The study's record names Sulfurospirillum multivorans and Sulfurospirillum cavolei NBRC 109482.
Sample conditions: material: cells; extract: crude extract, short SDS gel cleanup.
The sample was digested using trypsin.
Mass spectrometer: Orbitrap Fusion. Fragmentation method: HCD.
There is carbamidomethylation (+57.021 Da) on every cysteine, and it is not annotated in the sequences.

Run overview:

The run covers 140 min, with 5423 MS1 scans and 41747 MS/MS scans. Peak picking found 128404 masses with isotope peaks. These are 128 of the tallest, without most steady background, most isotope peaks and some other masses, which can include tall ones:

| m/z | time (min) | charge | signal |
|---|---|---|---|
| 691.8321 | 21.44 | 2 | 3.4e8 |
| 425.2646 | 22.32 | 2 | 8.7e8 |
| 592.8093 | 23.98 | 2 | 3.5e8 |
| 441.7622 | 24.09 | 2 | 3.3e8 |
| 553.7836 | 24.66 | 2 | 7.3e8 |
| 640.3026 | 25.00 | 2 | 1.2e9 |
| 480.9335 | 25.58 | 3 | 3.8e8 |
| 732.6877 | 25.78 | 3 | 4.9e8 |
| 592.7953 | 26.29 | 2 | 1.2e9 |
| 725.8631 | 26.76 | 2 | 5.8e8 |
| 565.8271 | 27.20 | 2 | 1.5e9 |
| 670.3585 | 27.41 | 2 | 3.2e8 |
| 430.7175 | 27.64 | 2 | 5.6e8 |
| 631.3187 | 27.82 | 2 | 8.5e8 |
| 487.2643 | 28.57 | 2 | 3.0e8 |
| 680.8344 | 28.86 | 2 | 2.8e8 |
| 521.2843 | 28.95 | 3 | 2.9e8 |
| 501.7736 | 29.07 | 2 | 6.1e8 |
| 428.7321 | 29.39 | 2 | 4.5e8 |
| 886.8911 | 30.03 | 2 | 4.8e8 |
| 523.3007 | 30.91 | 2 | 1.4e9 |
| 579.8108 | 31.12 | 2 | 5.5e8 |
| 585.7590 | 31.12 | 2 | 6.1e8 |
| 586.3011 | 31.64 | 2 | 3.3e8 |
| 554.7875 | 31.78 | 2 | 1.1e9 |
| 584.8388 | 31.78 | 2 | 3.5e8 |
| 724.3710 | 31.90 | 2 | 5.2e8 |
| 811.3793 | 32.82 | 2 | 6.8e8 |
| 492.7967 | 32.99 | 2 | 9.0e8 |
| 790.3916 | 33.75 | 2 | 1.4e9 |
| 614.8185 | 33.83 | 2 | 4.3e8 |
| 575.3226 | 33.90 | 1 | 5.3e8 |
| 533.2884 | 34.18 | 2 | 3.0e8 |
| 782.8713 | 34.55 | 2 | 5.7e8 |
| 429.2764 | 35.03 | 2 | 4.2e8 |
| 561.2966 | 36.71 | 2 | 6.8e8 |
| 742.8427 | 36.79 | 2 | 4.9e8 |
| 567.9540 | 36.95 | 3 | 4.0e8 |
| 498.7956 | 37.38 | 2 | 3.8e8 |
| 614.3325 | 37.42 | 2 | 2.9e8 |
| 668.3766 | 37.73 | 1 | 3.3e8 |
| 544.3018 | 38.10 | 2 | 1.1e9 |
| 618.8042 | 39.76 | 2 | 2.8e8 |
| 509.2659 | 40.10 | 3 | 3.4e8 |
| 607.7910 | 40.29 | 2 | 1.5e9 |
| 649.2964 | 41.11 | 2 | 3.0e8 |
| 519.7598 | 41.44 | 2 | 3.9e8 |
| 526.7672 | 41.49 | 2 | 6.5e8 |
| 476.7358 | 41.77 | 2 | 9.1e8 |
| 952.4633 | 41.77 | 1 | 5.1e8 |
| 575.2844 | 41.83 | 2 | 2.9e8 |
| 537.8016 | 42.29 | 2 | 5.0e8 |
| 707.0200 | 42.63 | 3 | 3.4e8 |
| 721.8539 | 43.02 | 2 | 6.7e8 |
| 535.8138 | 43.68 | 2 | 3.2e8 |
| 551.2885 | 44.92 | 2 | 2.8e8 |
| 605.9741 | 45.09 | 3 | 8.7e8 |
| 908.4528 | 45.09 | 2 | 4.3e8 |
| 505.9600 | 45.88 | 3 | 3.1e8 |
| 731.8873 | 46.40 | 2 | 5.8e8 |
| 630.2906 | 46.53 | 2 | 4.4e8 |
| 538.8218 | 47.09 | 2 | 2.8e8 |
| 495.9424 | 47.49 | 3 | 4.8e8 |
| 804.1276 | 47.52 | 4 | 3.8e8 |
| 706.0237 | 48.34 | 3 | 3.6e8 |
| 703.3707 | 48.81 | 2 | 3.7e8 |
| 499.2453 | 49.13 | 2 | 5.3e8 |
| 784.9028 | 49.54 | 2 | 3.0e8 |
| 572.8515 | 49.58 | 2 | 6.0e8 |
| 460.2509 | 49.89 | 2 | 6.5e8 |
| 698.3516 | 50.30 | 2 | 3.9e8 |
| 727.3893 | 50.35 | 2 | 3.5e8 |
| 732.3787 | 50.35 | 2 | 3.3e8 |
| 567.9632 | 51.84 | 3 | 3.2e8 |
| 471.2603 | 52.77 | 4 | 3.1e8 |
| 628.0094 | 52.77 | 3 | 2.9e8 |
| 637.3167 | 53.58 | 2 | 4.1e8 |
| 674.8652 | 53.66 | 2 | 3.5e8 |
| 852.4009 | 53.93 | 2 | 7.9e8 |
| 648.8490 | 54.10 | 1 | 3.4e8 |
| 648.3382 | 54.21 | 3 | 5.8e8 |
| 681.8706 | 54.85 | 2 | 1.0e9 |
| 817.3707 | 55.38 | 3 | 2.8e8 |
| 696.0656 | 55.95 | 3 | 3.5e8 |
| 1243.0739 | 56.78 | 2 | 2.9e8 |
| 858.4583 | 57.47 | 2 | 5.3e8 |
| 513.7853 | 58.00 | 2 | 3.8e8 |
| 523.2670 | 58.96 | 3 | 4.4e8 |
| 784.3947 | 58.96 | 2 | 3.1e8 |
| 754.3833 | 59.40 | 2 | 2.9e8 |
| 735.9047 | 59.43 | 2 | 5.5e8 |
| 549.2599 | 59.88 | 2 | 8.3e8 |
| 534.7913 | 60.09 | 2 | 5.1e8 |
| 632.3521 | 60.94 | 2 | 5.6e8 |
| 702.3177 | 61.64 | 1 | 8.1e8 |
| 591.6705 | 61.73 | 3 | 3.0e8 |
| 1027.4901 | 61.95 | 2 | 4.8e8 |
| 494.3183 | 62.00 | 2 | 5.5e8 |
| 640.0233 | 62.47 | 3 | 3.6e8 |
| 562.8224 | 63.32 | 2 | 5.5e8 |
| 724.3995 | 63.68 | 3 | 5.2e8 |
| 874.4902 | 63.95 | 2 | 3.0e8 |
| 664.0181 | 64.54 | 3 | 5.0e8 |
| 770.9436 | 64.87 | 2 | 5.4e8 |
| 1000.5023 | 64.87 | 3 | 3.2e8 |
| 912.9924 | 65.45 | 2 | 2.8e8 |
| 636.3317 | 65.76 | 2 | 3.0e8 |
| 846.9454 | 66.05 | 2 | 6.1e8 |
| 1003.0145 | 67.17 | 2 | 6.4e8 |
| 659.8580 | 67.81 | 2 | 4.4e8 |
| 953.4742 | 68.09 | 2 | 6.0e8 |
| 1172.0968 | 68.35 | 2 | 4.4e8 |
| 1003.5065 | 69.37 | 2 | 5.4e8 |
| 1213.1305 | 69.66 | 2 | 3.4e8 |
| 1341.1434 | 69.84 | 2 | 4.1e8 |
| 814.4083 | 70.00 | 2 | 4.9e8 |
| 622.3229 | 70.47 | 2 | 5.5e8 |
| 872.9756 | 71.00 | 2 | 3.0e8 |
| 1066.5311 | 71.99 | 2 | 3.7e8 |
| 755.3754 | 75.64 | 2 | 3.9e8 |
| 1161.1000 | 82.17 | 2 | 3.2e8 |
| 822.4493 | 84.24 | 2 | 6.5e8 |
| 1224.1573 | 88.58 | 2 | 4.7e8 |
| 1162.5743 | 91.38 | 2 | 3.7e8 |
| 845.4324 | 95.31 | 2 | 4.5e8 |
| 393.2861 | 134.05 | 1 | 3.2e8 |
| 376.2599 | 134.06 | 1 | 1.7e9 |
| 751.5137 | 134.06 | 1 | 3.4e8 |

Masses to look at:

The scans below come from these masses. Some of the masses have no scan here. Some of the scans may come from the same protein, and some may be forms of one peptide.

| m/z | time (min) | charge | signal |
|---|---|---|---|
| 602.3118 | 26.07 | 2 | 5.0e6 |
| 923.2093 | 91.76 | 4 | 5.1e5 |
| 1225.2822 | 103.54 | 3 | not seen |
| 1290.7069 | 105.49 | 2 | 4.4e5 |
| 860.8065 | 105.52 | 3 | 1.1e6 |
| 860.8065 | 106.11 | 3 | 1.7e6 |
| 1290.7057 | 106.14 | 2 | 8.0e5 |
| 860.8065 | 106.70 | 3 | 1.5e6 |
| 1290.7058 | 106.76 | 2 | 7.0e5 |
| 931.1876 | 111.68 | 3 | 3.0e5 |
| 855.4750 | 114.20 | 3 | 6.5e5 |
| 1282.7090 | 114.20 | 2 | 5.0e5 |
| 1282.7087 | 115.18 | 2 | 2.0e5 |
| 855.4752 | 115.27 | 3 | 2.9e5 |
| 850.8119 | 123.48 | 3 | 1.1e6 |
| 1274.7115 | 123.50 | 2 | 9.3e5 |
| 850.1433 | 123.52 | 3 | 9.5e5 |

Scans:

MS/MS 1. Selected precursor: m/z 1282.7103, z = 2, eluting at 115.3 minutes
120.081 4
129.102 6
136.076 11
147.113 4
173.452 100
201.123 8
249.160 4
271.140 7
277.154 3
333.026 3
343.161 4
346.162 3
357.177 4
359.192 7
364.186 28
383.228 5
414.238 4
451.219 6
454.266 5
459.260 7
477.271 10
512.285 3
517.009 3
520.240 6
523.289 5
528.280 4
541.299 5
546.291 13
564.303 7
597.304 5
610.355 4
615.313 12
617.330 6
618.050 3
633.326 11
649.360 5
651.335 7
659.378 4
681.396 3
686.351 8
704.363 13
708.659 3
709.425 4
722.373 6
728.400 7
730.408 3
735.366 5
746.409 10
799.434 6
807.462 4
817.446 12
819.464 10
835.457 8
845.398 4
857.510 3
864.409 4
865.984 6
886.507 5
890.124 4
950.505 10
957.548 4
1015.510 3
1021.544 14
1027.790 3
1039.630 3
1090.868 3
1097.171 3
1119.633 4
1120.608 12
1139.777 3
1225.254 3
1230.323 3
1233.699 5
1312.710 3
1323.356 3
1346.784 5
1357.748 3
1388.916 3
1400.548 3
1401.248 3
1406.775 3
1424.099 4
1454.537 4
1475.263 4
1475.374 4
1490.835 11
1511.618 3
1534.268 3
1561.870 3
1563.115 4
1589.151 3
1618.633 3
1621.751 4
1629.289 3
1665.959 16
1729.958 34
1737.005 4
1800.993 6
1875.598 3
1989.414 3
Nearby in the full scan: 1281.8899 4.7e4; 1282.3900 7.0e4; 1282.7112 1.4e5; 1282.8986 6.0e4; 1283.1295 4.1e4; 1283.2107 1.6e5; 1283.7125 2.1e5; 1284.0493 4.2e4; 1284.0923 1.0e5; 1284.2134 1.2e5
Assignments:
  129.102 y1-18
  136.076 immonium Y
  147.113 y1
  201.123 b2
  359.192 int. SSLA
  364.186 b3
  451.219 int. YISS
  459.260 b4-18
  477.271 b4
  546.291 b5-18
  564.303 b5
  633.326 b6-18
  649.360 y5
  651.335 b6
  746.409 b7-18
  807.462 a8
  817.446 b8-18
  819.464 y7
  835.457 b8
  886.507 y8-64
  950.505 y8
  957.548 y19^2
  1021.544 y9
  1120.608 y10
  1233.699 y11
  1346.784 y12
  1490.835 y14
  1561.870 y15
  1665.959 y17-64
  1729.958 y17
  1737.005 y18-64
  1800.993 y18
Suggested sequence: SLYISSLAPAAGSLIVAMGIM[+15.9949]ELLK (confidence 99%)

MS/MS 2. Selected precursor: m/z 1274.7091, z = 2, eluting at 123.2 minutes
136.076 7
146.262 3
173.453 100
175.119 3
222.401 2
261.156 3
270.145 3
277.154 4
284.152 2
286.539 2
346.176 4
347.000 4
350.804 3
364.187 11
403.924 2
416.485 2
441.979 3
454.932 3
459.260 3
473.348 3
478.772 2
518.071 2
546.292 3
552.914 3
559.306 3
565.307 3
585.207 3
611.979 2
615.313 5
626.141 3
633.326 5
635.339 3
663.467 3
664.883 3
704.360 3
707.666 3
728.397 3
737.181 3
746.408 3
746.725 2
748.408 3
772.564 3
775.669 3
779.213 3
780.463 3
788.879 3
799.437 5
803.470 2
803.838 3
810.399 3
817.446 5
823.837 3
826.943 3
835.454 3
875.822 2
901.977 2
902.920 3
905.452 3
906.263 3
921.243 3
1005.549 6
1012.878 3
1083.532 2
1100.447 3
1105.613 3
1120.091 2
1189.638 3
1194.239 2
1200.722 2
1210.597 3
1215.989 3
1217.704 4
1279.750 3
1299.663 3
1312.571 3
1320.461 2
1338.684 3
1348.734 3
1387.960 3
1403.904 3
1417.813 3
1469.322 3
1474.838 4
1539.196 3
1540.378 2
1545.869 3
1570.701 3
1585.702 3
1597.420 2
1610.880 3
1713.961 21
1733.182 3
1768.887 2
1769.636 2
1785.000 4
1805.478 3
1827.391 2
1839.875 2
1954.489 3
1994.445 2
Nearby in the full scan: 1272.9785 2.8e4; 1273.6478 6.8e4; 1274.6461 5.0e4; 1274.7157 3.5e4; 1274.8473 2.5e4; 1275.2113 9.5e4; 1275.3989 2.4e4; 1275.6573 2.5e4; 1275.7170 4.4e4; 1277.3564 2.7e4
Against scan 1, this peptide measures about 16.00 Da lighter. The peaks in common include that scan's b3 and b8. Moved by the same mass: that scan's y7 to 803.470, y9 to 1005.549, y11 to 1217.704, y14 to 1474.838, y15 to 1545.869.
Assignments:
  136.076 immonium Y
  346.176 b3-18
  364.187 b3
  459.260 b4-18
  546.292 b5-18
  633.326 b6-18
  746.408 b7-18
  803.470 y7
  817.446 b8-18
  835.454 b8
  1005.549 y9
  1217.704 y11
  1417.813 y13
  1474.838 y14
  1545.869 y15
  1713.961 y17
  1785.000 y18
Suggested sequence: SLYISSLAPAAGSLIVAMGIMELLK (confidence 90%)

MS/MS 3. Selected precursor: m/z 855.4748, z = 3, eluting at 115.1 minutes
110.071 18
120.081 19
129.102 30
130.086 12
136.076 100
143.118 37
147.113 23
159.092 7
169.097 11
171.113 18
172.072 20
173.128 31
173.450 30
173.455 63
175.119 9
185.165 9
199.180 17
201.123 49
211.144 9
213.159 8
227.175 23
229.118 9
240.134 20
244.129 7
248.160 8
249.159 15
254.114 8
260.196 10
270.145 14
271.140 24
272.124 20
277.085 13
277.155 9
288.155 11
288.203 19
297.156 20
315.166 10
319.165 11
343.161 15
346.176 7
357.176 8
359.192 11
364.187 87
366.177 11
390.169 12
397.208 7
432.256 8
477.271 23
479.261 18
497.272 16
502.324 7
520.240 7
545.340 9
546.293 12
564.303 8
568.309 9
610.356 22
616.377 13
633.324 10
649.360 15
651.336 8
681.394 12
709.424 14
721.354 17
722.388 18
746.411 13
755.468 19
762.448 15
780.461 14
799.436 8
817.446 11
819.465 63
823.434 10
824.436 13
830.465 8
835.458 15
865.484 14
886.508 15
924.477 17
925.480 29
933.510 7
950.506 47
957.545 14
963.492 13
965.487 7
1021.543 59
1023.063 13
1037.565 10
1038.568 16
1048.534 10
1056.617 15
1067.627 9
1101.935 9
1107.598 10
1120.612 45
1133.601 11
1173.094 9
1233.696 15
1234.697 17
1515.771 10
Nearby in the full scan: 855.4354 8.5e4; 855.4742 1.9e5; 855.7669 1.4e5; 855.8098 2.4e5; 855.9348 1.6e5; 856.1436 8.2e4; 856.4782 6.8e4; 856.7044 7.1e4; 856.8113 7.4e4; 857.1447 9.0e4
Same neutral mass as scan 1, in a different charge state and at about the same time. Shared peaks include scan 1's y1, y5, y7, y8, y9, y10, y11 and y19^2.
Assignments:
  129.102 y1-18
  130.086 y1-17
  136.076 immonium Y
  147.113 y1
  173.128 a2
  201.123 b2
  240.134 int. APA
  260.196 y2
  270.145 int. ISS-18
  288.155 int. ISS
  297.156 int. PAAG
  346.176 b3-18
  359.192 int. SSLA
  364.187 b3
  390.169 int. IM[+15.9949]E
  477.271 b4
  497.272 int. PAAGSL
  502.324 y4
  546.293 b5-18
  564.303 b5
  633.324 b6-18
  649.360 y5
  651.336 b6
  746.411 b7-18
  755.468 y7-64
  762.448 y6
  817.446 b8-18
  819.465 y7
  835.458 b8
  865.484 y17^2
  886.508 y8-64
  950.506 y8
  957.545 y19^2
  1021.543 y9
  1056.617 y10-64
  1120.612 y10
  1233.696 y11
  1234.697 y11 iso1
Suggested sequence: SLYISSLAPAAGSLIVAMGIM[+15.9949]ELLK (confidence 99%)

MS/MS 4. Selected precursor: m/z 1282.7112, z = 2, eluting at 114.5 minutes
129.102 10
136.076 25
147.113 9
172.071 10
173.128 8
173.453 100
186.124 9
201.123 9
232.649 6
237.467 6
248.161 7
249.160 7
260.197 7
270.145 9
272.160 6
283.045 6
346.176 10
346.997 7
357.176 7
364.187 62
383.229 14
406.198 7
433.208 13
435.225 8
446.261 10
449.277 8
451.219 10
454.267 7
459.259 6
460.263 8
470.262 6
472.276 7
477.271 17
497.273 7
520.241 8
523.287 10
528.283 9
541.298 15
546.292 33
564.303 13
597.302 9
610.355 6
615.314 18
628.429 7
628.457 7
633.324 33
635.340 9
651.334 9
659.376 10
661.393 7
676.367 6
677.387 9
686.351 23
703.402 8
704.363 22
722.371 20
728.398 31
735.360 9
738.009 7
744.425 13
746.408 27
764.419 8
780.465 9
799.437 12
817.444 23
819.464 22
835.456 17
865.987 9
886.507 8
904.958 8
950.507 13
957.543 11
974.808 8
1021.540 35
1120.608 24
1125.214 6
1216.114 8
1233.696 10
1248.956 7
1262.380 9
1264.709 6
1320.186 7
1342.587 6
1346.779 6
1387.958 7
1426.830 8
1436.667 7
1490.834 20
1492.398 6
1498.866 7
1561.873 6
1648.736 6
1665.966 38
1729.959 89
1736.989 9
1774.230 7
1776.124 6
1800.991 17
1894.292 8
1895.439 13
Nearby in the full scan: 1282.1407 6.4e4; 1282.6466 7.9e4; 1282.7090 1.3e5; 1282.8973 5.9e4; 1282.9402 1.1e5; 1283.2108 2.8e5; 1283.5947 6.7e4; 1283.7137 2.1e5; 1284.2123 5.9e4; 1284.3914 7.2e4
Same precursor as scan 1. Recurring here: that scan's y10, y11, y12, y14, y15, y17, y18 and y19^2.
Assignments:
  129.102 y1-18
  136.076 immonium Y
  147.113 y1
  173.128 a2
  201.123 b2
  260.197 y2
  272.160 int. SLA
  346.176 b3-18
  364.187 b3
  449.277 a4
  451.219 int. YISS
  459.259 b4-18
  477.271 b4
  497.273 int. PAAGSL
  546.292 b5-18
  564.303 b5
  633.324 b6-18
  651.334 b6
  744.425 y6-18
  746.408 b7-18
  764.419 b7
  817.444 b8-18
  819.464 y7
  835.456 b8
  886.507 y8-64
  950.507 y8
  957.543 y19^2
  1021.540 y9
  1120.608 y10
  1233.696 y11
  1346.779 y12
  1426.830 y14-64
  1490.834 y14
  1561.873 y15
  1665.966 y17-64
  1729.959 y17
  1736.989 y18-64
  1800.991 y18
Suggested sequence: SLYISSLAPAAGSLIVAMGIM[+15.9949]ELLK (confidence 98%)

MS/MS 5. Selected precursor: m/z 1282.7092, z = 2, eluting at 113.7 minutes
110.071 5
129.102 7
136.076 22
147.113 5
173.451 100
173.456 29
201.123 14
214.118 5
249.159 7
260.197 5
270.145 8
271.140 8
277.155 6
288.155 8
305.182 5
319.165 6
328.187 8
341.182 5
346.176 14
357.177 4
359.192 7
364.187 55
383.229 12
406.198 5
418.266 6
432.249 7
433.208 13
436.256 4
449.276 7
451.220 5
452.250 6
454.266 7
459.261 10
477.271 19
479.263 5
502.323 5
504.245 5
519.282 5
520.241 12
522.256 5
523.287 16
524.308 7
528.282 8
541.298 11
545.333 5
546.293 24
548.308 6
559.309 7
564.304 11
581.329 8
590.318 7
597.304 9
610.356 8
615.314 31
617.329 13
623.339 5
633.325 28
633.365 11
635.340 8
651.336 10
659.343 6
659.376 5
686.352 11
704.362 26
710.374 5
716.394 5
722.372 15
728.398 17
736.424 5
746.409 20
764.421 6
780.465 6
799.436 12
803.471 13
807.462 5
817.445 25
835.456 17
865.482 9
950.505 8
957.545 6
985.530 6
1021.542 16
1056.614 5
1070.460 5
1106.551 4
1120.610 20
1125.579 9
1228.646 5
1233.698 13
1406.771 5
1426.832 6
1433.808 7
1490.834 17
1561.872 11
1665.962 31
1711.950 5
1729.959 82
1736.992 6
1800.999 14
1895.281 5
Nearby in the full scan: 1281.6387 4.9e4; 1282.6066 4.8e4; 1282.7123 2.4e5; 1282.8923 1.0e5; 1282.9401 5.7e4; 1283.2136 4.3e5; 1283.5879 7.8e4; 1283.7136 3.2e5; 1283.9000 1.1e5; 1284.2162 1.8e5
Same neutral mass as scan 3, in a different charge state. A modification may sit on another residue here, which would move the fragments between the two sites. Recurring here: scan 3's y2, y4, y8, y9, y10, y11, y17^2 and y19^2.
Assignments:
  129.102 y1-18
  136.076 immonium Y
  147.113 y1
  201.123 b2
  249.159 int. LY-28
  260.197 y2
  270.145 int. ISS-18
  277.155 int. LY
  288.155 int. ISS
  346.176 b3-18
  359.192 int. SSLA
  364.187 b3
  449.276 a4
  451.220 int. YISS
  459.261 b4-18
  477.271 b4
  502.323 y4
  546.293 b5-18
  564.304 b5
  623.339 a6
  633.325 b6-18
  633.365 y5
  651.336 b6
  736.424 a7
  746.409 b7-18
  764.421 b7
  803.471 y7
  807.462 a8
  817.445 b8-18
  835.456 b8
  865.482 y17^2
  950.505 y8
  957.545 y19^2
  985.530 b10-18
  1021.542 y9
  1056.614 y10-64
  1120.610 y10
  1233.698 y11
  1426.832 y14-64
  1433.808 y13
  1490.834 y14
  1561.872 y15
  1665.962 y17-64
  1711.950 y17-18
  1729.959 y17
  1736.992 y18-64
  1800.999 y18
Suggested sequence: SLYISSLAPAAGSLIVAM[+15.9949]GIMELLK (confidence 99%)
Probable co-eluting peptide: VDLLTLDNTLNNISNTLEYLTGK, charge 2, m/z 1282.68; its peaks: y3 305.182, b3 328.187, y4 418.266, y5 581.329, y6 710.374, y10 1125.579

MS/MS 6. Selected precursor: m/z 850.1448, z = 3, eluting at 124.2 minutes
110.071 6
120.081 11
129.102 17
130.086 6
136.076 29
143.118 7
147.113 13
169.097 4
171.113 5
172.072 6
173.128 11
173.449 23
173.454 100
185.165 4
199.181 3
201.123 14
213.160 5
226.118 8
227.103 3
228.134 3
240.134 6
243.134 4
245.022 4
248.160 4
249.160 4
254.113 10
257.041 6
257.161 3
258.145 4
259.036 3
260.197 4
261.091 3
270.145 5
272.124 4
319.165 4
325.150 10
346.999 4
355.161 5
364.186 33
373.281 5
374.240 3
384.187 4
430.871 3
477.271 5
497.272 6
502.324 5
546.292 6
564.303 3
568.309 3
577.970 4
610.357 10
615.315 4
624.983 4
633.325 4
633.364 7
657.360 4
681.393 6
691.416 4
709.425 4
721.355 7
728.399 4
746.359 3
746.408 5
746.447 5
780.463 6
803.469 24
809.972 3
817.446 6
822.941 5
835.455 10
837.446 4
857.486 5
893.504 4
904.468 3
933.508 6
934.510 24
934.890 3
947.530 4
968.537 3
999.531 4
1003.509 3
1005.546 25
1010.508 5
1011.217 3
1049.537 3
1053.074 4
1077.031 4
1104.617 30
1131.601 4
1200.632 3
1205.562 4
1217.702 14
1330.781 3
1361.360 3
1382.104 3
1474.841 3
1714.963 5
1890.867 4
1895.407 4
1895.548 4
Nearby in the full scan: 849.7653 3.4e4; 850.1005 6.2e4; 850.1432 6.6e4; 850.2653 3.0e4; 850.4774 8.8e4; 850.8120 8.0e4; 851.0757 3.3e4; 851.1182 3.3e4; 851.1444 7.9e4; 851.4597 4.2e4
Same neutral mass as scan 2, at another charge. The peaks in common include that scan's b3, b8, y7, y9, y11 and y14.
Assignments:
  129.102 y1-18
  130.086 y1-17
  136.076 immonium Y
  143.118 int. VA-28
  147.113 y1
  169.097 int. AP
  171.113 int. VA
  173.128 a2
  185.165 int. IV-28
  201.123 b2
  213.160 int. IV
  240.134 int. APA
  243.134 int. EL
  258.145 int. GSL
  260.197 y2
  261.091 int. ME
  364.186 b3
  373.281 y3
  384.187 int. PAAGS
  477.271 b4
  497.272 int. PAAGSL
  502.324 y4
  546.292 b5-18
  564.303 b5
  633.325 b6-18
  633.364 y5
  746.408 b7-18
  746.447 y6
  803.469 y7
  817.446 b8-18
  835.455 b8
  857.486 y17^2
  934.510 y8
  1005.546 y9
  1104.617 y10
  1131.601 b12
  1200.632 b13-18
  1217.702 y11
  1330.781 y12
  1474.841 y14
Suggested sequence: SLYISSLAPAAGSLIVAMGIMELLK (confidence 99%)

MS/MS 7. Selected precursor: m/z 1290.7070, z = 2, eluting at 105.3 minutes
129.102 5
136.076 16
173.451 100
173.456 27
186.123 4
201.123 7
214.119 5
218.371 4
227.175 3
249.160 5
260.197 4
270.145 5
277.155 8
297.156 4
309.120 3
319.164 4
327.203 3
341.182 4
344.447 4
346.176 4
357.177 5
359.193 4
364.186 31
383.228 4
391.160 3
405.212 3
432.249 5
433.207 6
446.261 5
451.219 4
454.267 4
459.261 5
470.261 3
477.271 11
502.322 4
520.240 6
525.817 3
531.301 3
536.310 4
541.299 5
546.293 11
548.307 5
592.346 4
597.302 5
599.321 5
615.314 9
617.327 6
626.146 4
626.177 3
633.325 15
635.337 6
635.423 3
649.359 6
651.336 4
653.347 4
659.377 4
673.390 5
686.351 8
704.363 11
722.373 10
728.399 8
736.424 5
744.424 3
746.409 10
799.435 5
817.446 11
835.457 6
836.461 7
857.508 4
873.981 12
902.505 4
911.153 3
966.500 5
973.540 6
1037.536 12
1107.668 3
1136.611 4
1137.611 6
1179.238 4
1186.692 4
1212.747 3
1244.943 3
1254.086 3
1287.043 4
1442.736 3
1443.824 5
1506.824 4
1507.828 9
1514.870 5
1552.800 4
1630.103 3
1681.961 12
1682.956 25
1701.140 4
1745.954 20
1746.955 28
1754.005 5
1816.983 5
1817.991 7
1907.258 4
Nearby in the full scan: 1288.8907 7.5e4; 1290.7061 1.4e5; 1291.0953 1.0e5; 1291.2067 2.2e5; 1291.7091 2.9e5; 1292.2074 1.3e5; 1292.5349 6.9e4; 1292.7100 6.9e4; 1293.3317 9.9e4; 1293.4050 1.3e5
Compared with scan 4, this peptide measures about 15.99 Da heavier. The peaks in common include scan 4's b2, b3, b4, b6, b8 and y2. Moved by the same mass: that scan's y8 to 966.500, y9 to 1037.536, y10 to 1136.611, y14 to 1506.824, y17 to 1745.954.
Assignments:
  129.102 y1-18
  136.076 immonium Y
  201.123 b2
  260.197 y2
  297.156 int. PAAG
  346.176 b3-18
  359.193 int. SSLA
  364.186 b3
  451.219 int. YISS
  459.261 b4-18
  477.271 b4
  502.322 y4
  546.293 b5-18
  633.325 b6-18
  649.359 y5
  651.336 b6
  746.409 b7-18
  817.446 b8-18
  835.457 b8
  902.505 y8-64
  966.500 y8
  973.540 y9-64
  1037.536 y9
  1136.611 y10
  1506.824 y14
  1681.961 y17-64
  1745.954 y17
  1746.955 y17 iso1
  1816.983 y18
  1817.991 y18 iso1
Suggested sequence: SLYISSLAPAAGSLIVAM[+15.9949]GIM[+15.9949]ELLK (confidence 99%)

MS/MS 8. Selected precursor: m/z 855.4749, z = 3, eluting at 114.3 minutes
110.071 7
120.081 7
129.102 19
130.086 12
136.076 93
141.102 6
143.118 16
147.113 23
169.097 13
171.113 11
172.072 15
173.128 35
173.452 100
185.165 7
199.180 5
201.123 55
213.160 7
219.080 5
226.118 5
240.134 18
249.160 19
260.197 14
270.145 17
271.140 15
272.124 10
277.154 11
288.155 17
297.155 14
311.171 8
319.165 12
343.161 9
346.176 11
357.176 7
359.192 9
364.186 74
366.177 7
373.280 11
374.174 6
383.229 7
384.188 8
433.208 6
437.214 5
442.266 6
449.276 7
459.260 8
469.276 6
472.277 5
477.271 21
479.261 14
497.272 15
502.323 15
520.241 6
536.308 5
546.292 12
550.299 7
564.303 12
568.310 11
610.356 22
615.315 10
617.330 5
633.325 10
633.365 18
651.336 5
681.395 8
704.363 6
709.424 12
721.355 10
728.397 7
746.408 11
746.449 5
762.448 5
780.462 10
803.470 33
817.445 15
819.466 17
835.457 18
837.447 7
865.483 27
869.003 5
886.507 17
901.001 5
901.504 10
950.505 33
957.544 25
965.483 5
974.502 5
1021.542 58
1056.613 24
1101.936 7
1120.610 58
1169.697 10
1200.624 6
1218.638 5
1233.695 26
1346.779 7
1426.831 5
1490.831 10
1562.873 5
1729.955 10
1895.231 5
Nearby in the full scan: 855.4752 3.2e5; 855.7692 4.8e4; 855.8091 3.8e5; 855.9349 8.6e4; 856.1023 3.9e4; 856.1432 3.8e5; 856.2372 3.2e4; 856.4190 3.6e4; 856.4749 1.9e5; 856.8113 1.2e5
The same precursor as scan 3. A modification may sit on another residue here, which would move the fragments between the two sites. Recurring here: scan 3's y2, y4, y8, y9, y10, y11, y17^2 and y19^2.
Assignments:
  129.102 y1-18
  130.086 y1-17
  136.076 immonium Y
  141.102 int. AP-28
  143.118 int. VA-28
  147.113 y1
  169.097 int. AP
  171.113 int. VA
  173.128 a2
  185.165 int. IV-28
  201.123 b2
  213.160 int. IV
  219.080 int. AM[+15.9949]
  240.134 int. APA
  249.160 int. LY-28
  260.197 y2
  270.145 int. ISS-18
  277.154 int. LY
  288.155 int. ISS
  297.155 int. PAAG
  311.171 int. APAA
  346.176 b3-18
  359.192 int. SSLA
  364.186 b3
  373.280 y3
  374.174 int. IME
  384.188 int. PAAGS
  449.276 a4
  459.260 b4-18
  477.271 b4
  497.272 int. PAAGSL
  502.323 y4
  536.308 a5
  546.292 b5-18
  564.303 b5
  633.325 b6-18
  633.365 y5
  651.336 b6
  746.408 b7-18
  746.449 y6
  803.470 y7
  817.445 b8-18
  835.457 b8
  865.483 y17^2
  869.003 y18-64^2
  886.507 y8-64
  901.001 y18^2
  901.504 y18^2 iso1
  950.505 y8
  957.544 y19^2
  1021.542 y9
  1056.613 y10-64
  1120.610 y10
  1169.697 y11-64
  1200.624 b13-18
  1218.638 b13
  1233.695 y11
  1346.779 y12
  1426.831 y14-64
  1490.831 y14
  1729.955 y17
Suggested sequence: SLYISSLAPAAGSLIVAM[+15.9949]GIMELLK (confidence 98%)

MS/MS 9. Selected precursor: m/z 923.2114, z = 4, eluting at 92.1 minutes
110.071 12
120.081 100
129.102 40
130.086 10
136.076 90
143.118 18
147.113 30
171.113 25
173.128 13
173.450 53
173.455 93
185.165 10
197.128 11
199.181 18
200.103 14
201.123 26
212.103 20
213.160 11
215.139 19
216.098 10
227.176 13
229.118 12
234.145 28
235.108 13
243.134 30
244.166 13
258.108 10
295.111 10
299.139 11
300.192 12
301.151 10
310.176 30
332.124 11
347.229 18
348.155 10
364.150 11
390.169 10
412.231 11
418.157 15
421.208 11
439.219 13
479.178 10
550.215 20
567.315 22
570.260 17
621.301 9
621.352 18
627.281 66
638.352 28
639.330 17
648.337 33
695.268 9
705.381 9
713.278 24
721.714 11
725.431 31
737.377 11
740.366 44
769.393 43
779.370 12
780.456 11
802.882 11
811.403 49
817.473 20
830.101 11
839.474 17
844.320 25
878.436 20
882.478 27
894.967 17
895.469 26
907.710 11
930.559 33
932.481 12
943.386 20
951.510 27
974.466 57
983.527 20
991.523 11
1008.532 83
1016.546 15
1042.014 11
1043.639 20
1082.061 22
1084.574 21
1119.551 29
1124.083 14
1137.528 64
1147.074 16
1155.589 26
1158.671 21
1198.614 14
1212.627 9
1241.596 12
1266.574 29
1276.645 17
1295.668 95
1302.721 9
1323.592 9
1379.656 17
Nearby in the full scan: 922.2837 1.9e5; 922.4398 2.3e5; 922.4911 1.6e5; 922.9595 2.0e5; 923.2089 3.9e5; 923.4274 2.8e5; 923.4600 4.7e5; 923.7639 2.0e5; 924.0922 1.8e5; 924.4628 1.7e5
Assignments:
  120.081 immonium F
  129.102 y1-18
  130.086 y1-17
  136.076 immonium Y
  143.118 a2
  147.113 y1
  171.113 b2
  185.165 int. VI-28
  197.128 int. PV
  199.181 int. IL-28
  201.123 int. LD-28
  213.160 int. VI
  215.139 int. LE-28
  216.098 int. SGA
  227.176 int. IL
  229.118 int. LD
  235.108 int. YA
  243.134 int. LE
  295.111 int. FM[+15.9949]
  310.176 y2
  390.169 int. M[+15.9949]LE
  421.208 y3-18
  439.219 y3
  570.260 y4
  621.352 b5
  627.281 y5
  721.714 b20^3
  740.366 y6
  811.403 y7
  817.473 b7
  894.967 b17^2
  895.469 b17^2 iso1
  930.559 b8
  951.510 b18^2
  974.466 y8
  1008.532 b19^2
  1043.639 b9
  1082.061 b20^2
  1137.528 y9
  1147.074 b21-17^2
  1155.589 b21^2
  1158.671 b10
  1266.574 y10
  1276.645 b23^2
  1302.721 b12
  1323.592 y23^2
  1379.656 y11
Suggested sequence: VAFFRPVILDGSGADKDINFM[+15.9949]LEYYALGMEYK as its M+1 isotope (confidence 99%)

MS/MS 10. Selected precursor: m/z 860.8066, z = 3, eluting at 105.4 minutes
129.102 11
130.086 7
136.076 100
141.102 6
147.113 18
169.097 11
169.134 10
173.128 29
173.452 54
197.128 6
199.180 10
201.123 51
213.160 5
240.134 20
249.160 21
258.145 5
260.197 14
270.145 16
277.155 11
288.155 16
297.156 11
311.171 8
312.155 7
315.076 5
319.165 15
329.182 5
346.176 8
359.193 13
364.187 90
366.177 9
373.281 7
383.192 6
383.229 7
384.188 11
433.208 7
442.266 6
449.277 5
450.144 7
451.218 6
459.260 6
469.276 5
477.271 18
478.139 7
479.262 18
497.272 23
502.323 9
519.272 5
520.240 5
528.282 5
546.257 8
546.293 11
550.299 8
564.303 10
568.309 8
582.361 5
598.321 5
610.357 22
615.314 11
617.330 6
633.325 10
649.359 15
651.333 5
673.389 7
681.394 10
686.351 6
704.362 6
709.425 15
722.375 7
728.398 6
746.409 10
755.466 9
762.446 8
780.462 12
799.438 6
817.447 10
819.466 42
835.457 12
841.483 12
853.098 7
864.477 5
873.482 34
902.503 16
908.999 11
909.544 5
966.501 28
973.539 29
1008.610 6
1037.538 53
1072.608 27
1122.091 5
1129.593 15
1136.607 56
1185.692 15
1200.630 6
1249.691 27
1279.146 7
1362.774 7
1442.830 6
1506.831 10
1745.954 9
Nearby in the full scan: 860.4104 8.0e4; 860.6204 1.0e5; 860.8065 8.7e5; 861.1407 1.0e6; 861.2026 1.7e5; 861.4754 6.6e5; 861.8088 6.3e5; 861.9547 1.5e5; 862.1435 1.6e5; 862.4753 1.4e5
The same neutral mass as scan 7, at another charge and at about the same time. The peaks in common include that scan's y2, y4, y5, y8, y9, y10, y14 and y17.
Assignments:
  129.102 y1-18
  130.086 y1-17
  136.076 immonium Y
  141.102 int. AP-28
  147.113 y1
  169.097 int. AP
  173.128 a2
  201.123 b2
  213.160 int. IV
  240.134 int. APA
  249.160 int. LY-28
  258.145 int. GSL
  260.197 y2
  270.145 int. ISS-18
  277.155 int. LY
  288.155 int. ISS
  297.156 int. PAAG
  311.171 int. APAA
  329.182 int. AGSL
  346.176 b3-18
  359.193 int. SSLA
  364.187 b3
  373.281 y3
  384.188 int. PAAGS
  449.277 a4
  451.218 int. YISS
  459.260 b4-18
  477.271 b4
  497.272 int. PAAGSL
  502.323 y4
  519.272 y9^2
  546.293 b5-18
  564.303 b5
  633.325 b6-18
  649.359 y5
  651.333 b6
  746.409 b7-18
  755.466 y7-64
  762.446 y6
  817.447 b8-18
  819.466 y7
  835.457 b8
  841.483 y17-64^2
  864.477 y17-18^2
  873.482 y17^2
  902.503 y8-64
  908.999 y18^2
  966.501 y8
  973.539 y9-64
  1037.538 y9
  1072.608 y10-64
  1136.607 y10
  1185.692 y11-64
  1200.630 b13-18
  1249.691 y11
  1362.774 y12
  1442.830 y14-64
  1506.831 y14
  1745.954 y17
Suggested sequence: SLYISSLAPAAGSLIVAM[+15.9949]GIM[+15.9949]ELLK (confidence 99%)

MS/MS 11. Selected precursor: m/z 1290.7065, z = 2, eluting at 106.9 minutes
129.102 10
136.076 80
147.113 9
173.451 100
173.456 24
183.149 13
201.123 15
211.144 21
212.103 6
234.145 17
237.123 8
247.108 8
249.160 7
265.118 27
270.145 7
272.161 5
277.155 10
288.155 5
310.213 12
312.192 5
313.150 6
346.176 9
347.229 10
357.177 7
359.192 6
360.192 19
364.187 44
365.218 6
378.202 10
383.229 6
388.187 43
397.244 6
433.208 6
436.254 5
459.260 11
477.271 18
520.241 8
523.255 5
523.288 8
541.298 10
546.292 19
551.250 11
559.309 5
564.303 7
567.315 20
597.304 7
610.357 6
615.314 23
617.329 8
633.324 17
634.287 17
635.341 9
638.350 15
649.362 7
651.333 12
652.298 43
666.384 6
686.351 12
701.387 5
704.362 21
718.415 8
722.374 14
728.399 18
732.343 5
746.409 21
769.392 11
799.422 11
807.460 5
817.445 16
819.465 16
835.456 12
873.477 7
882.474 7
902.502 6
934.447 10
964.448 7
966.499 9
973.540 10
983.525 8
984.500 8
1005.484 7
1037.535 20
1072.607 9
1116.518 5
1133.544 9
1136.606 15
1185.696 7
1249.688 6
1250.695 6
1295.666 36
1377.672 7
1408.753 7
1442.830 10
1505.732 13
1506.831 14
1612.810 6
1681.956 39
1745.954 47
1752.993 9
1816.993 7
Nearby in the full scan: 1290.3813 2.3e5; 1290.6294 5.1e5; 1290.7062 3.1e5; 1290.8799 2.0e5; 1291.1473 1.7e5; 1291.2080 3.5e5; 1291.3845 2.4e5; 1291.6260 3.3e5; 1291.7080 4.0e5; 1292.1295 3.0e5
Same neutral mass as scan 10, at another charge. Shared peaks include scan 10's y7, y8, y9, y10, y11, y14, y17 and y17^2.
Assignments:
  129.102 y1-18
  136.076 immonium Y
  147.113 y1
  201.123 b2
  270.145 int. ISS-18
  272.161 int. SLA
  288.155 int. ISS
  346.176 b3-18
  359.192 int. SSLA
  364.187 b3
  459.260 b4-18
  477.271 b4
  546.292 b5-18
  564.303 b5
  633.324 b6-18
  649.362 y5
  651.333 b6
  746.409 b7-18
  807.460 a8
  817.445 b8-18
  819.465 y7
  835.456 b8
  873.477 y17^2
  902.502 y8-64
  966.499 y8
  973.540 y9-64
  1037.535 y9
  1072.607 y10-64
  1136.606 y10
  1185.696 y11-64
  1249.688 y11
  1250.695 y11 iso1
  1442.830 y14-64
  1506.831 y14
  1681.956 y17-64
  1745.954 y17
  1752.993 y18-64
  1816.993 y18
Suggested sequence: SLYISSLAPAAGSLIVAM[+15.9949]GIM[+15.9949]ELLK (confidence 99%)

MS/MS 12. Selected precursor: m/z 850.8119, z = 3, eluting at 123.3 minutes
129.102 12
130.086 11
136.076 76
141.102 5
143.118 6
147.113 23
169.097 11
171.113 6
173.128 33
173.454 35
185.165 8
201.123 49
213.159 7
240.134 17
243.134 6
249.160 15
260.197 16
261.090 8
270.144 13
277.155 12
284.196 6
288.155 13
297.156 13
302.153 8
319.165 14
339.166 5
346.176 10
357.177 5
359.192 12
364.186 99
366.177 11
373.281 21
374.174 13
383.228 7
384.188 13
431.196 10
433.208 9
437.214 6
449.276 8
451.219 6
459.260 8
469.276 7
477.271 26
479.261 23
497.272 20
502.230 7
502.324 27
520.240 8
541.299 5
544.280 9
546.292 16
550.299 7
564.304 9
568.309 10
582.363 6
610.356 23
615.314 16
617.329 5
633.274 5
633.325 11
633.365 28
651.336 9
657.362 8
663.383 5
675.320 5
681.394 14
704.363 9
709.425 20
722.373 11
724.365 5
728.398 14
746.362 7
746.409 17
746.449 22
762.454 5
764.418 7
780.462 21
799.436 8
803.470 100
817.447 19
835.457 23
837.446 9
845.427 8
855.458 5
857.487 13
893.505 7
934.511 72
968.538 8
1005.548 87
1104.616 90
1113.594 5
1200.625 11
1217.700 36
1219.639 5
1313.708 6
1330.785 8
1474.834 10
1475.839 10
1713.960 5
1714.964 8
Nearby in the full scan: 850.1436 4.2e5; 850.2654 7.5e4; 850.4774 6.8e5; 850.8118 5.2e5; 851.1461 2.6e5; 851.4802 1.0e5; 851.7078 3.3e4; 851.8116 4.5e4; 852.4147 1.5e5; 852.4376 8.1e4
Assignments:
  129.102 y1-18
  130.086 y1-17
  136.076 immonium Y
  141.102 int. AP-28
  143.118 int. VA-28
  147.113 y1
  169.097 int. AP
  171.113 int. VA
  173.128 a2
  185.165 int. IV-28
  201.123 b2
  213.159 int. IV
  240.134 int. APA
  243.134 int. EL
  249.160 int. LY-28
  260.197 y2
  261.090 int. ME
  270.144 int. ISS-18
  277.155 int. LY
  284.196 int. IVA
  288.155 int. ISS
  297.156 int. PAAG
  302.153 int. VAM
  346.176 b3-18
  359.192 int. SSLA
  364.186 b3
  373.281 y3
  374.174 int. IME
  384.188 int. PAAGS
  431.196 int. GIME
  449.276 a4
  451.219 int. YISS
  459.260 b4-18
  477.271 b4
  497.272 int. PAAGSL
  502.324 y4
  546.292 b5-18
  564.304 b5
  633.325 b6-18
  633.365 y5
  651.336 b6
  746.409 b7-18
  746.449 y6
  764.418 b7
  803.470 y7
  817.447 b8-18
  835.457 b8
  857.487 y17^2
  934.511 y8
  1005.548 y9
  1104.616 y10
  1113.594 b12-18
  1200.625 b13-18
  1217.700 y11
  1313.708 b14-18
  1330.785 y12
  1474.834 y14
  1475.839 y14 iso1
  1713.960 y17
  1714.964 y17 iso1
Suggested sequence: SLYISSLAPAAGSLIVAMGIMELLK as its M+2 isotope (confidence 99%)

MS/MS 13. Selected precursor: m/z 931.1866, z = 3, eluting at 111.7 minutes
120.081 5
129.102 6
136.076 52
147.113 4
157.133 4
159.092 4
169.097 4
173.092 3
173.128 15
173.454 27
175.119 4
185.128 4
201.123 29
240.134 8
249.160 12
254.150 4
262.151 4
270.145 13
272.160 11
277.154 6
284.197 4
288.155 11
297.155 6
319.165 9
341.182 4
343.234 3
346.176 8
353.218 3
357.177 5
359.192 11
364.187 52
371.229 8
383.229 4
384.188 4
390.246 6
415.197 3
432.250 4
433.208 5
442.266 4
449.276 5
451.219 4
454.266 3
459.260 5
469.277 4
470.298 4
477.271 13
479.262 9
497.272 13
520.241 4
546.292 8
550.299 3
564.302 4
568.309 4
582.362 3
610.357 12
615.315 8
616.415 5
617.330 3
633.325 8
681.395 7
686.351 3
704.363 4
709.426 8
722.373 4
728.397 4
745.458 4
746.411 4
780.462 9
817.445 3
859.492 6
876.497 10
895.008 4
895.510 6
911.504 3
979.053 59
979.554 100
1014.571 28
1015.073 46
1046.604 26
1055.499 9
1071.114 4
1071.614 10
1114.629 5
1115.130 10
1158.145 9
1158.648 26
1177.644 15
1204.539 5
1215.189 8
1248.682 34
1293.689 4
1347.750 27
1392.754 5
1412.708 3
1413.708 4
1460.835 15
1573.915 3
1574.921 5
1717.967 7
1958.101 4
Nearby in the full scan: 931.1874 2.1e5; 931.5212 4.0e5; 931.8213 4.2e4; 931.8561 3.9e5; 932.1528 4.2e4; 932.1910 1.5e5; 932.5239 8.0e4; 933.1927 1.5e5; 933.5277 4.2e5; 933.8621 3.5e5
Against scan 6, the neutral mass is about 243.13 Da heavier. The peaks in common include scan 6's b2, b3, b4 and b5. Moved by the same mass: that scan's y1 to 390.246 (y3 here), y3 to 616.415 (y5 here), y4 to 745.458 (y6 here), y5 to 876.497 (y7 here), y7 to 1046.604 (y9 here).
Assignments:
  136.076 immonium Y
  157.133 int. LA-28
  169.097 int. AP
  173.128 a2
  175.119 y1
  185.128 int. LA
  201.123 b2
  240.134 int. APA
  249.160 int. LY-28
  254.150 int. SLA-18
  262.151 y2
  270.145 int. ISS-18
  272.160 int. SLA
  277.154 int. LY
  284.197 int. IVA
  288.155 int. ISS
  297.155 int. PAAG
  346.176 b3-18
  353.218 int. LAPA
  359.192 int. SSLA
  364.187 b3
  371.229 int. GSLI
  384.188 int. PAAGS
  390.246 y3
  449.276 a4
  451.219 int. YISS
  459.260 b4-18
  477.271 b4
  497.272 int. PAAGSL
  546.292 b5-18
  564.302 b5
  616.415 y5
  633.325 b6-18
  745.458 y6
  746.411 b7-18
  817.445 b8-18
  859.492 y16^2
  876.497 y7
  895.008 y17^2
  895.510 y17^2 iso1
  979.053 y19^2
  979.554 y19^2 iso1
  1014.571 y20^2
  1015.073 y20^2 iso1
  1046.604 y9
  1071.114 y21^2
  1071.614 y21^2 iso1
  1114.629 y22^2
  1115.130 y22^2 iso1
  1158.145 y23^2
  1177.644 y10
  1248.682 y11
  1347.750 y12
  1460.835 y13
  1573.915 y14
  1574.921 y14 iso1
  1717.967 y16
Suggested sequence: SLYISSLAPAAGSLIVAMGIMELLKSR (confidence 99%)

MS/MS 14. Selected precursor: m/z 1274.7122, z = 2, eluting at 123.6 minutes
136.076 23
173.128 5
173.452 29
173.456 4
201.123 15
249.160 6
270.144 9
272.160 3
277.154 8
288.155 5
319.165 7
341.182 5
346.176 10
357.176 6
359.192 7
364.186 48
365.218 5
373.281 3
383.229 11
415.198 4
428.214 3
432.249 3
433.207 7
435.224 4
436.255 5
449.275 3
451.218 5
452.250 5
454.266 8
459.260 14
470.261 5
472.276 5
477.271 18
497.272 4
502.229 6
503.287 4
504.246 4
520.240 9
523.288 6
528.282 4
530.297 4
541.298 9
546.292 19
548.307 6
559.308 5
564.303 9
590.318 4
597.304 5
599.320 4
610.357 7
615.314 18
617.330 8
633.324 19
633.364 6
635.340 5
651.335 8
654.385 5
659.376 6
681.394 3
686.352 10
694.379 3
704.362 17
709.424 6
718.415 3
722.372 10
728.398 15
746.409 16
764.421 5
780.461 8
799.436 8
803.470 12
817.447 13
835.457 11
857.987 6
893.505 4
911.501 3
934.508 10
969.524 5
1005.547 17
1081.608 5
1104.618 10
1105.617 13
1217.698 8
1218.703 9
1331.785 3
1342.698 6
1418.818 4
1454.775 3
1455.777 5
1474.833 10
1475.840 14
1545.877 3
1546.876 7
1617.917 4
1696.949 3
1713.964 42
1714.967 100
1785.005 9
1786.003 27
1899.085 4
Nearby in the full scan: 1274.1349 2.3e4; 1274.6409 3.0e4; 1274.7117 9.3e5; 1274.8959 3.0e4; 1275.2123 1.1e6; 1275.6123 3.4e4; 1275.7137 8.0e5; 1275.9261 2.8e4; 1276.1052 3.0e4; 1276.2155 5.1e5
Same neutral mass as scan 6, in a different charge state. Shared peaks include that scan's y3, y5, y7, y8, y9, y10, y11 and y14.
Assignments:
  136.076 immonium Y
  173.128 a2
  201.123 b2
  270.144 int. ISS-18
  272.160 int. SLA
  288.155 int. ISS
  346.176 b3-18
  359.192 int. SSLA
  364.186 b3
  373.281 y3
  449.275 a4
  451.218 int. YISS
  459.260 b4-18
  477.271 b4
  497.272 int. PAAGSL
  546.292 b5-18
  564.303 b5
  633.324 b6-18
  633.364 y5
  651.335 b6
  746.409 b7-18
  764.421 b7
  803.470 y7
  817.447 b8-18
  835.457 b8
  934.508 y8
  1005.547 y9
  1104.618 y10
  1105.617 y10 iso1
  1217.698 y11
  1218.703 y11 iso1
  1474.833 y14
  1475.840 y14 iso1
  1545.877 y15
  1696.949 y17-17
  1713.964 y17
  1785.005 y18
Suggested sequence: SLYISSLAPAAGSLIVAMGIMELLK (confidence 99%)

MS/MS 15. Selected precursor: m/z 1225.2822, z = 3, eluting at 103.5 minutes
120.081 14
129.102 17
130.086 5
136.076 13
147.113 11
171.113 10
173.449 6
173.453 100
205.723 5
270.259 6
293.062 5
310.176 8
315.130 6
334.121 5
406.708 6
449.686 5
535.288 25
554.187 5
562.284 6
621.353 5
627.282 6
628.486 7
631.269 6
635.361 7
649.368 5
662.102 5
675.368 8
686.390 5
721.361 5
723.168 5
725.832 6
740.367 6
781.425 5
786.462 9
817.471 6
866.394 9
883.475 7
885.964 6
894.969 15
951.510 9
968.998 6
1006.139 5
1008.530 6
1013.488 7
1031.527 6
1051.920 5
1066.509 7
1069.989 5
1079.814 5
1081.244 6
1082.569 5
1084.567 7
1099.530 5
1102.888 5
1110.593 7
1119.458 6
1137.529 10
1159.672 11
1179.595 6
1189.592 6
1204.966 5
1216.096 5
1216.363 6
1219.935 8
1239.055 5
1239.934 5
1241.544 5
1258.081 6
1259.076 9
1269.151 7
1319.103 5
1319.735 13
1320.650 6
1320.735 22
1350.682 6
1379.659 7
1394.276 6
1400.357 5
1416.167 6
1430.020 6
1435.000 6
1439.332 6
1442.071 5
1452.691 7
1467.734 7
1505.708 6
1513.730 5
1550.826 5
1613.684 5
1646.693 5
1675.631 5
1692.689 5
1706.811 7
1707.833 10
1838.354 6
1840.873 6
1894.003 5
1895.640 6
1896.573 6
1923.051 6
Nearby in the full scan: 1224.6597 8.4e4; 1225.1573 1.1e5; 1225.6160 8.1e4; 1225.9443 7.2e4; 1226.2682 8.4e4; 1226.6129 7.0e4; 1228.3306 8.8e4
Assignments:
  120.081 immonium F
  129.102 y1-18
  130.086 y1-17
  136.076 immonium Y
  147.113 y1
  171.113 b2
  310.176 y2
  621.353 b5
  627.282 y5
  740.367 y6
  817.471 b7
  885.964 b17-18^2
  894.969 b17^2
  951.510 b18^2
  1008.530 b19^2
  1137.529 y9
  1258.081 y22^2
  1379.659 y11
Suggested sequence: VAFFRPVILDGSGADKDINFMLEYYALGMEYK as its M+1 isotope (confidence 85%); other (confidence 15%)

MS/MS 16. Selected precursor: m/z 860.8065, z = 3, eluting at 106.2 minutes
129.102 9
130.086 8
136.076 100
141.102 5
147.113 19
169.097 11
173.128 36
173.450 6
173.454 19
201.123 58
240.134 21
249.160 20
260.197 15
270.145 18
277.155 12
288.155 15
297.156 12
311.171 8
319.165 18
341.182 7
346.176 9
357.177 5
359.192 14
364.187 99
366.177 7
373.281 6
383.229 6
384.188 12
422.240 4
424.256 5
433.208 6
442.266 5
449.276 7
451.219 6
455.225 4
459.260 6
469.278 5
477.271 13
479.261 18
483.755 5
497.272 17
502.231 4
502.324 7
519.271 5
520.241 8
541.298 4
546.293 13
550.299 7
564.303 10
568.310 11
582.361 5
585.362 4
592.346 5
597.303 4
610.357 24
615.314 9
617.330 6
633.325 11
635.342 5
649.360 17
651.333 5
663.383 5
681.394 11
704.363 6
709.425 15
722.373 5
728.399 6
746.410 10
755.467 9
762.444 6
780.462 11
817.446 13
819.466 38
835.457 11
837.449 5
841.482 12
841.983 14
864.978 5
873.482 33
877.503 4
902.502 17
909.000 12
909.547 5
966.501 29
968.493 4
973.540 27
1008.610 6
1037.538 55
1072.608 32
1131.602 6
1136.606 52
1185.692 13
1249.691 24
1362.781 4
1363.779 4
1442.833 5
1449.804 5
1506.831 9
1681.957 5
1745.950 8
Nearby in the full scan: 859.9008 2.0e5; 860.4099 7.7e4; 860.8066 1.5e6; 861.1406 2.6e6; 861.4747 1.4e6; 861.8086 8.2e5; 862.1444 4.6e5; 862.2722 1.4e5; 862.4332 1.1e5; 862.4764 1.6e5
The same precursor as scan 10. Shared peaks include scan 10's y9^2, y10, y11, y12, y14, y17, y17^2 and y18^2.
Assignments:
  129.102 y1-18
  130.086 y1-17
  136.076 immonium Y
  141.102 int. AP-28
  147.113 y1
  169.097 int. AP
  173.128 a2
  201.123 b2
  240.134 int. APA
  249.160 int. LY-28
  260.197 y2
  270.145 int. ISS-18
  277.155 int. LY
  288.155 int. ISS
  297.156 int. PAAG
  311.171 int. APAA
  346.176 b3-18
  359.192 int. SSLA
  364.187 b3
  373.281 y3
  384.188 int. PAAGS
  449.276 a4
  451.219 int. YISS
  459.260 b4-18
  477.271 b4
  483.755 y8^2
  497.272 int. PAAGSL
  502.324 y4
  519.271 y9^2
  546.293 b5-18
  564.303 b5
  585.362 y5-64
  633.325 b6-18
  649.360 y5
  651.333 b6
  746.410 b7-18
  755.467 y7-64
  762.444 y6
  817.446 b8-18
  819.466 y7
  835.457 b8
  841.482 y17-64^2
  841.983 y17-64^2 iso1
  873.482 y17^2
  902.502 y8-64
  909.000 y18^2
  966.501 y8
  973.540 y9-64
  1037.538 y9
  1072.608 y10-64
  1131.602 b12
  1136.606 y10
  1185.692 y11-64
  1249.691 y11
  1362.781 y12
  1363.779 y12 iso1
  1442.833 y14-64
  1449.804 y13
  1506.831 y14
  1681.957 y17-64
  1745.950 y17
Suggested sequence: SLYISSLAPAAGSLIVAM[+15.9949]GIM[+15.9949]ELLK (confidence 99%)

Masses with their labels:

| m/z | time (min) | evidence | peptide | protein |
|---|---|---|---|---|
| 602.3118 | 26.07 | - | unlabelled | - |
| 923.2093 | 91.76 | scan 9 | VAFFRPVILDGSGADKDINFM[+15.9949]LEYYALGMEYK as its M+1 isotope | pta |
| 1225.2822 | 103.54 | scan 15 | VAFFRPVILDGSGADKDINFMLEYYALGMEYK as its M+1 isotope | pta |
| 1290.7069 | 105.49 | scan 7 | SLYISSLAPAAGSLIVAM[+15.9949]GIM[+15.9949]ELLK | pta |
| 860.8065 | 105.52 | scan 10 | SLYISSLAPAAGSLIVAM[+15.9949]GIM[+15.9949]ELLK | pta |
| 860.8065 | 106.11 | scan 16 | SLYISSLAPAAGSLIVAM[+15.9949]GIM[+15.9949]ELLK | pta |
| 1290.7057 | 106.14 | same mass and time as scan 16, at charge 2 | SLYISSLAPAAGSLIVAM[+15.9949]GIM[+15.9949]ELLK | pta |
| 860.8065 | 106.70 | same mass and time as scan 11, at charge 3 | SLYISSLAPAAGSLIVAM[+15.9949]GIM[+15.9949]ELLK | pta |
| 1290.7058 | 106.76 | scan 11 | SLYISSLAPAAGSLIVAM[+15.9949]GIM[+15.9949]ELLK | pta |
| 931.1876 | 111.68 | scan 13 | SLYISSLAPAAGSLIVAMGIMELLKSR | pta |
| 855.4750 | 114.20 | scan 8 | SLYISSLAPAAGSLIVAM[+15.9949]GIMELLK | pta |
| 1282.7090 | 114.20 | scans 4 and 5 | SLYISSLAPAAGSLIVAM[+15.9949]GIMELLK | pta |
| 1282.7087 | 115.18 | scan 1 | SLYISSLAPAAGSLIVAMGIM[+15.9949]ELLK | pta |
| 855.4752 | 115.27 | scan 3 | SLYISSLAPAAGSLIVAMGIM[+15.9949]ELLK | pta |
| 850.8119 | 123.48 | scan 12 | SLYISSLAPAAGSLIVAMGIMELLK as its M+2 isotope | pta |
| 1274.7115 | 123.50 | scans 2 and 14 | SLYISSLAPAAGSLIVAMGIMELLK | pta |
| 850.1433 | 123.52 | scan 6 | SLYISSLAPAAGSLIVAMGIMELLK | pta |

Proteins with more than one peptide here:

- Scans 1, 2, 3, 4, 5, 6, 7, 8, 9, 10, 11, 12, 13, 14, 15 and 16: 3 peptides of Phosphate acetyltransferase (pta, A0AA86DY27). These scans cover residues 5-31 and 35-66 of its 702 residues.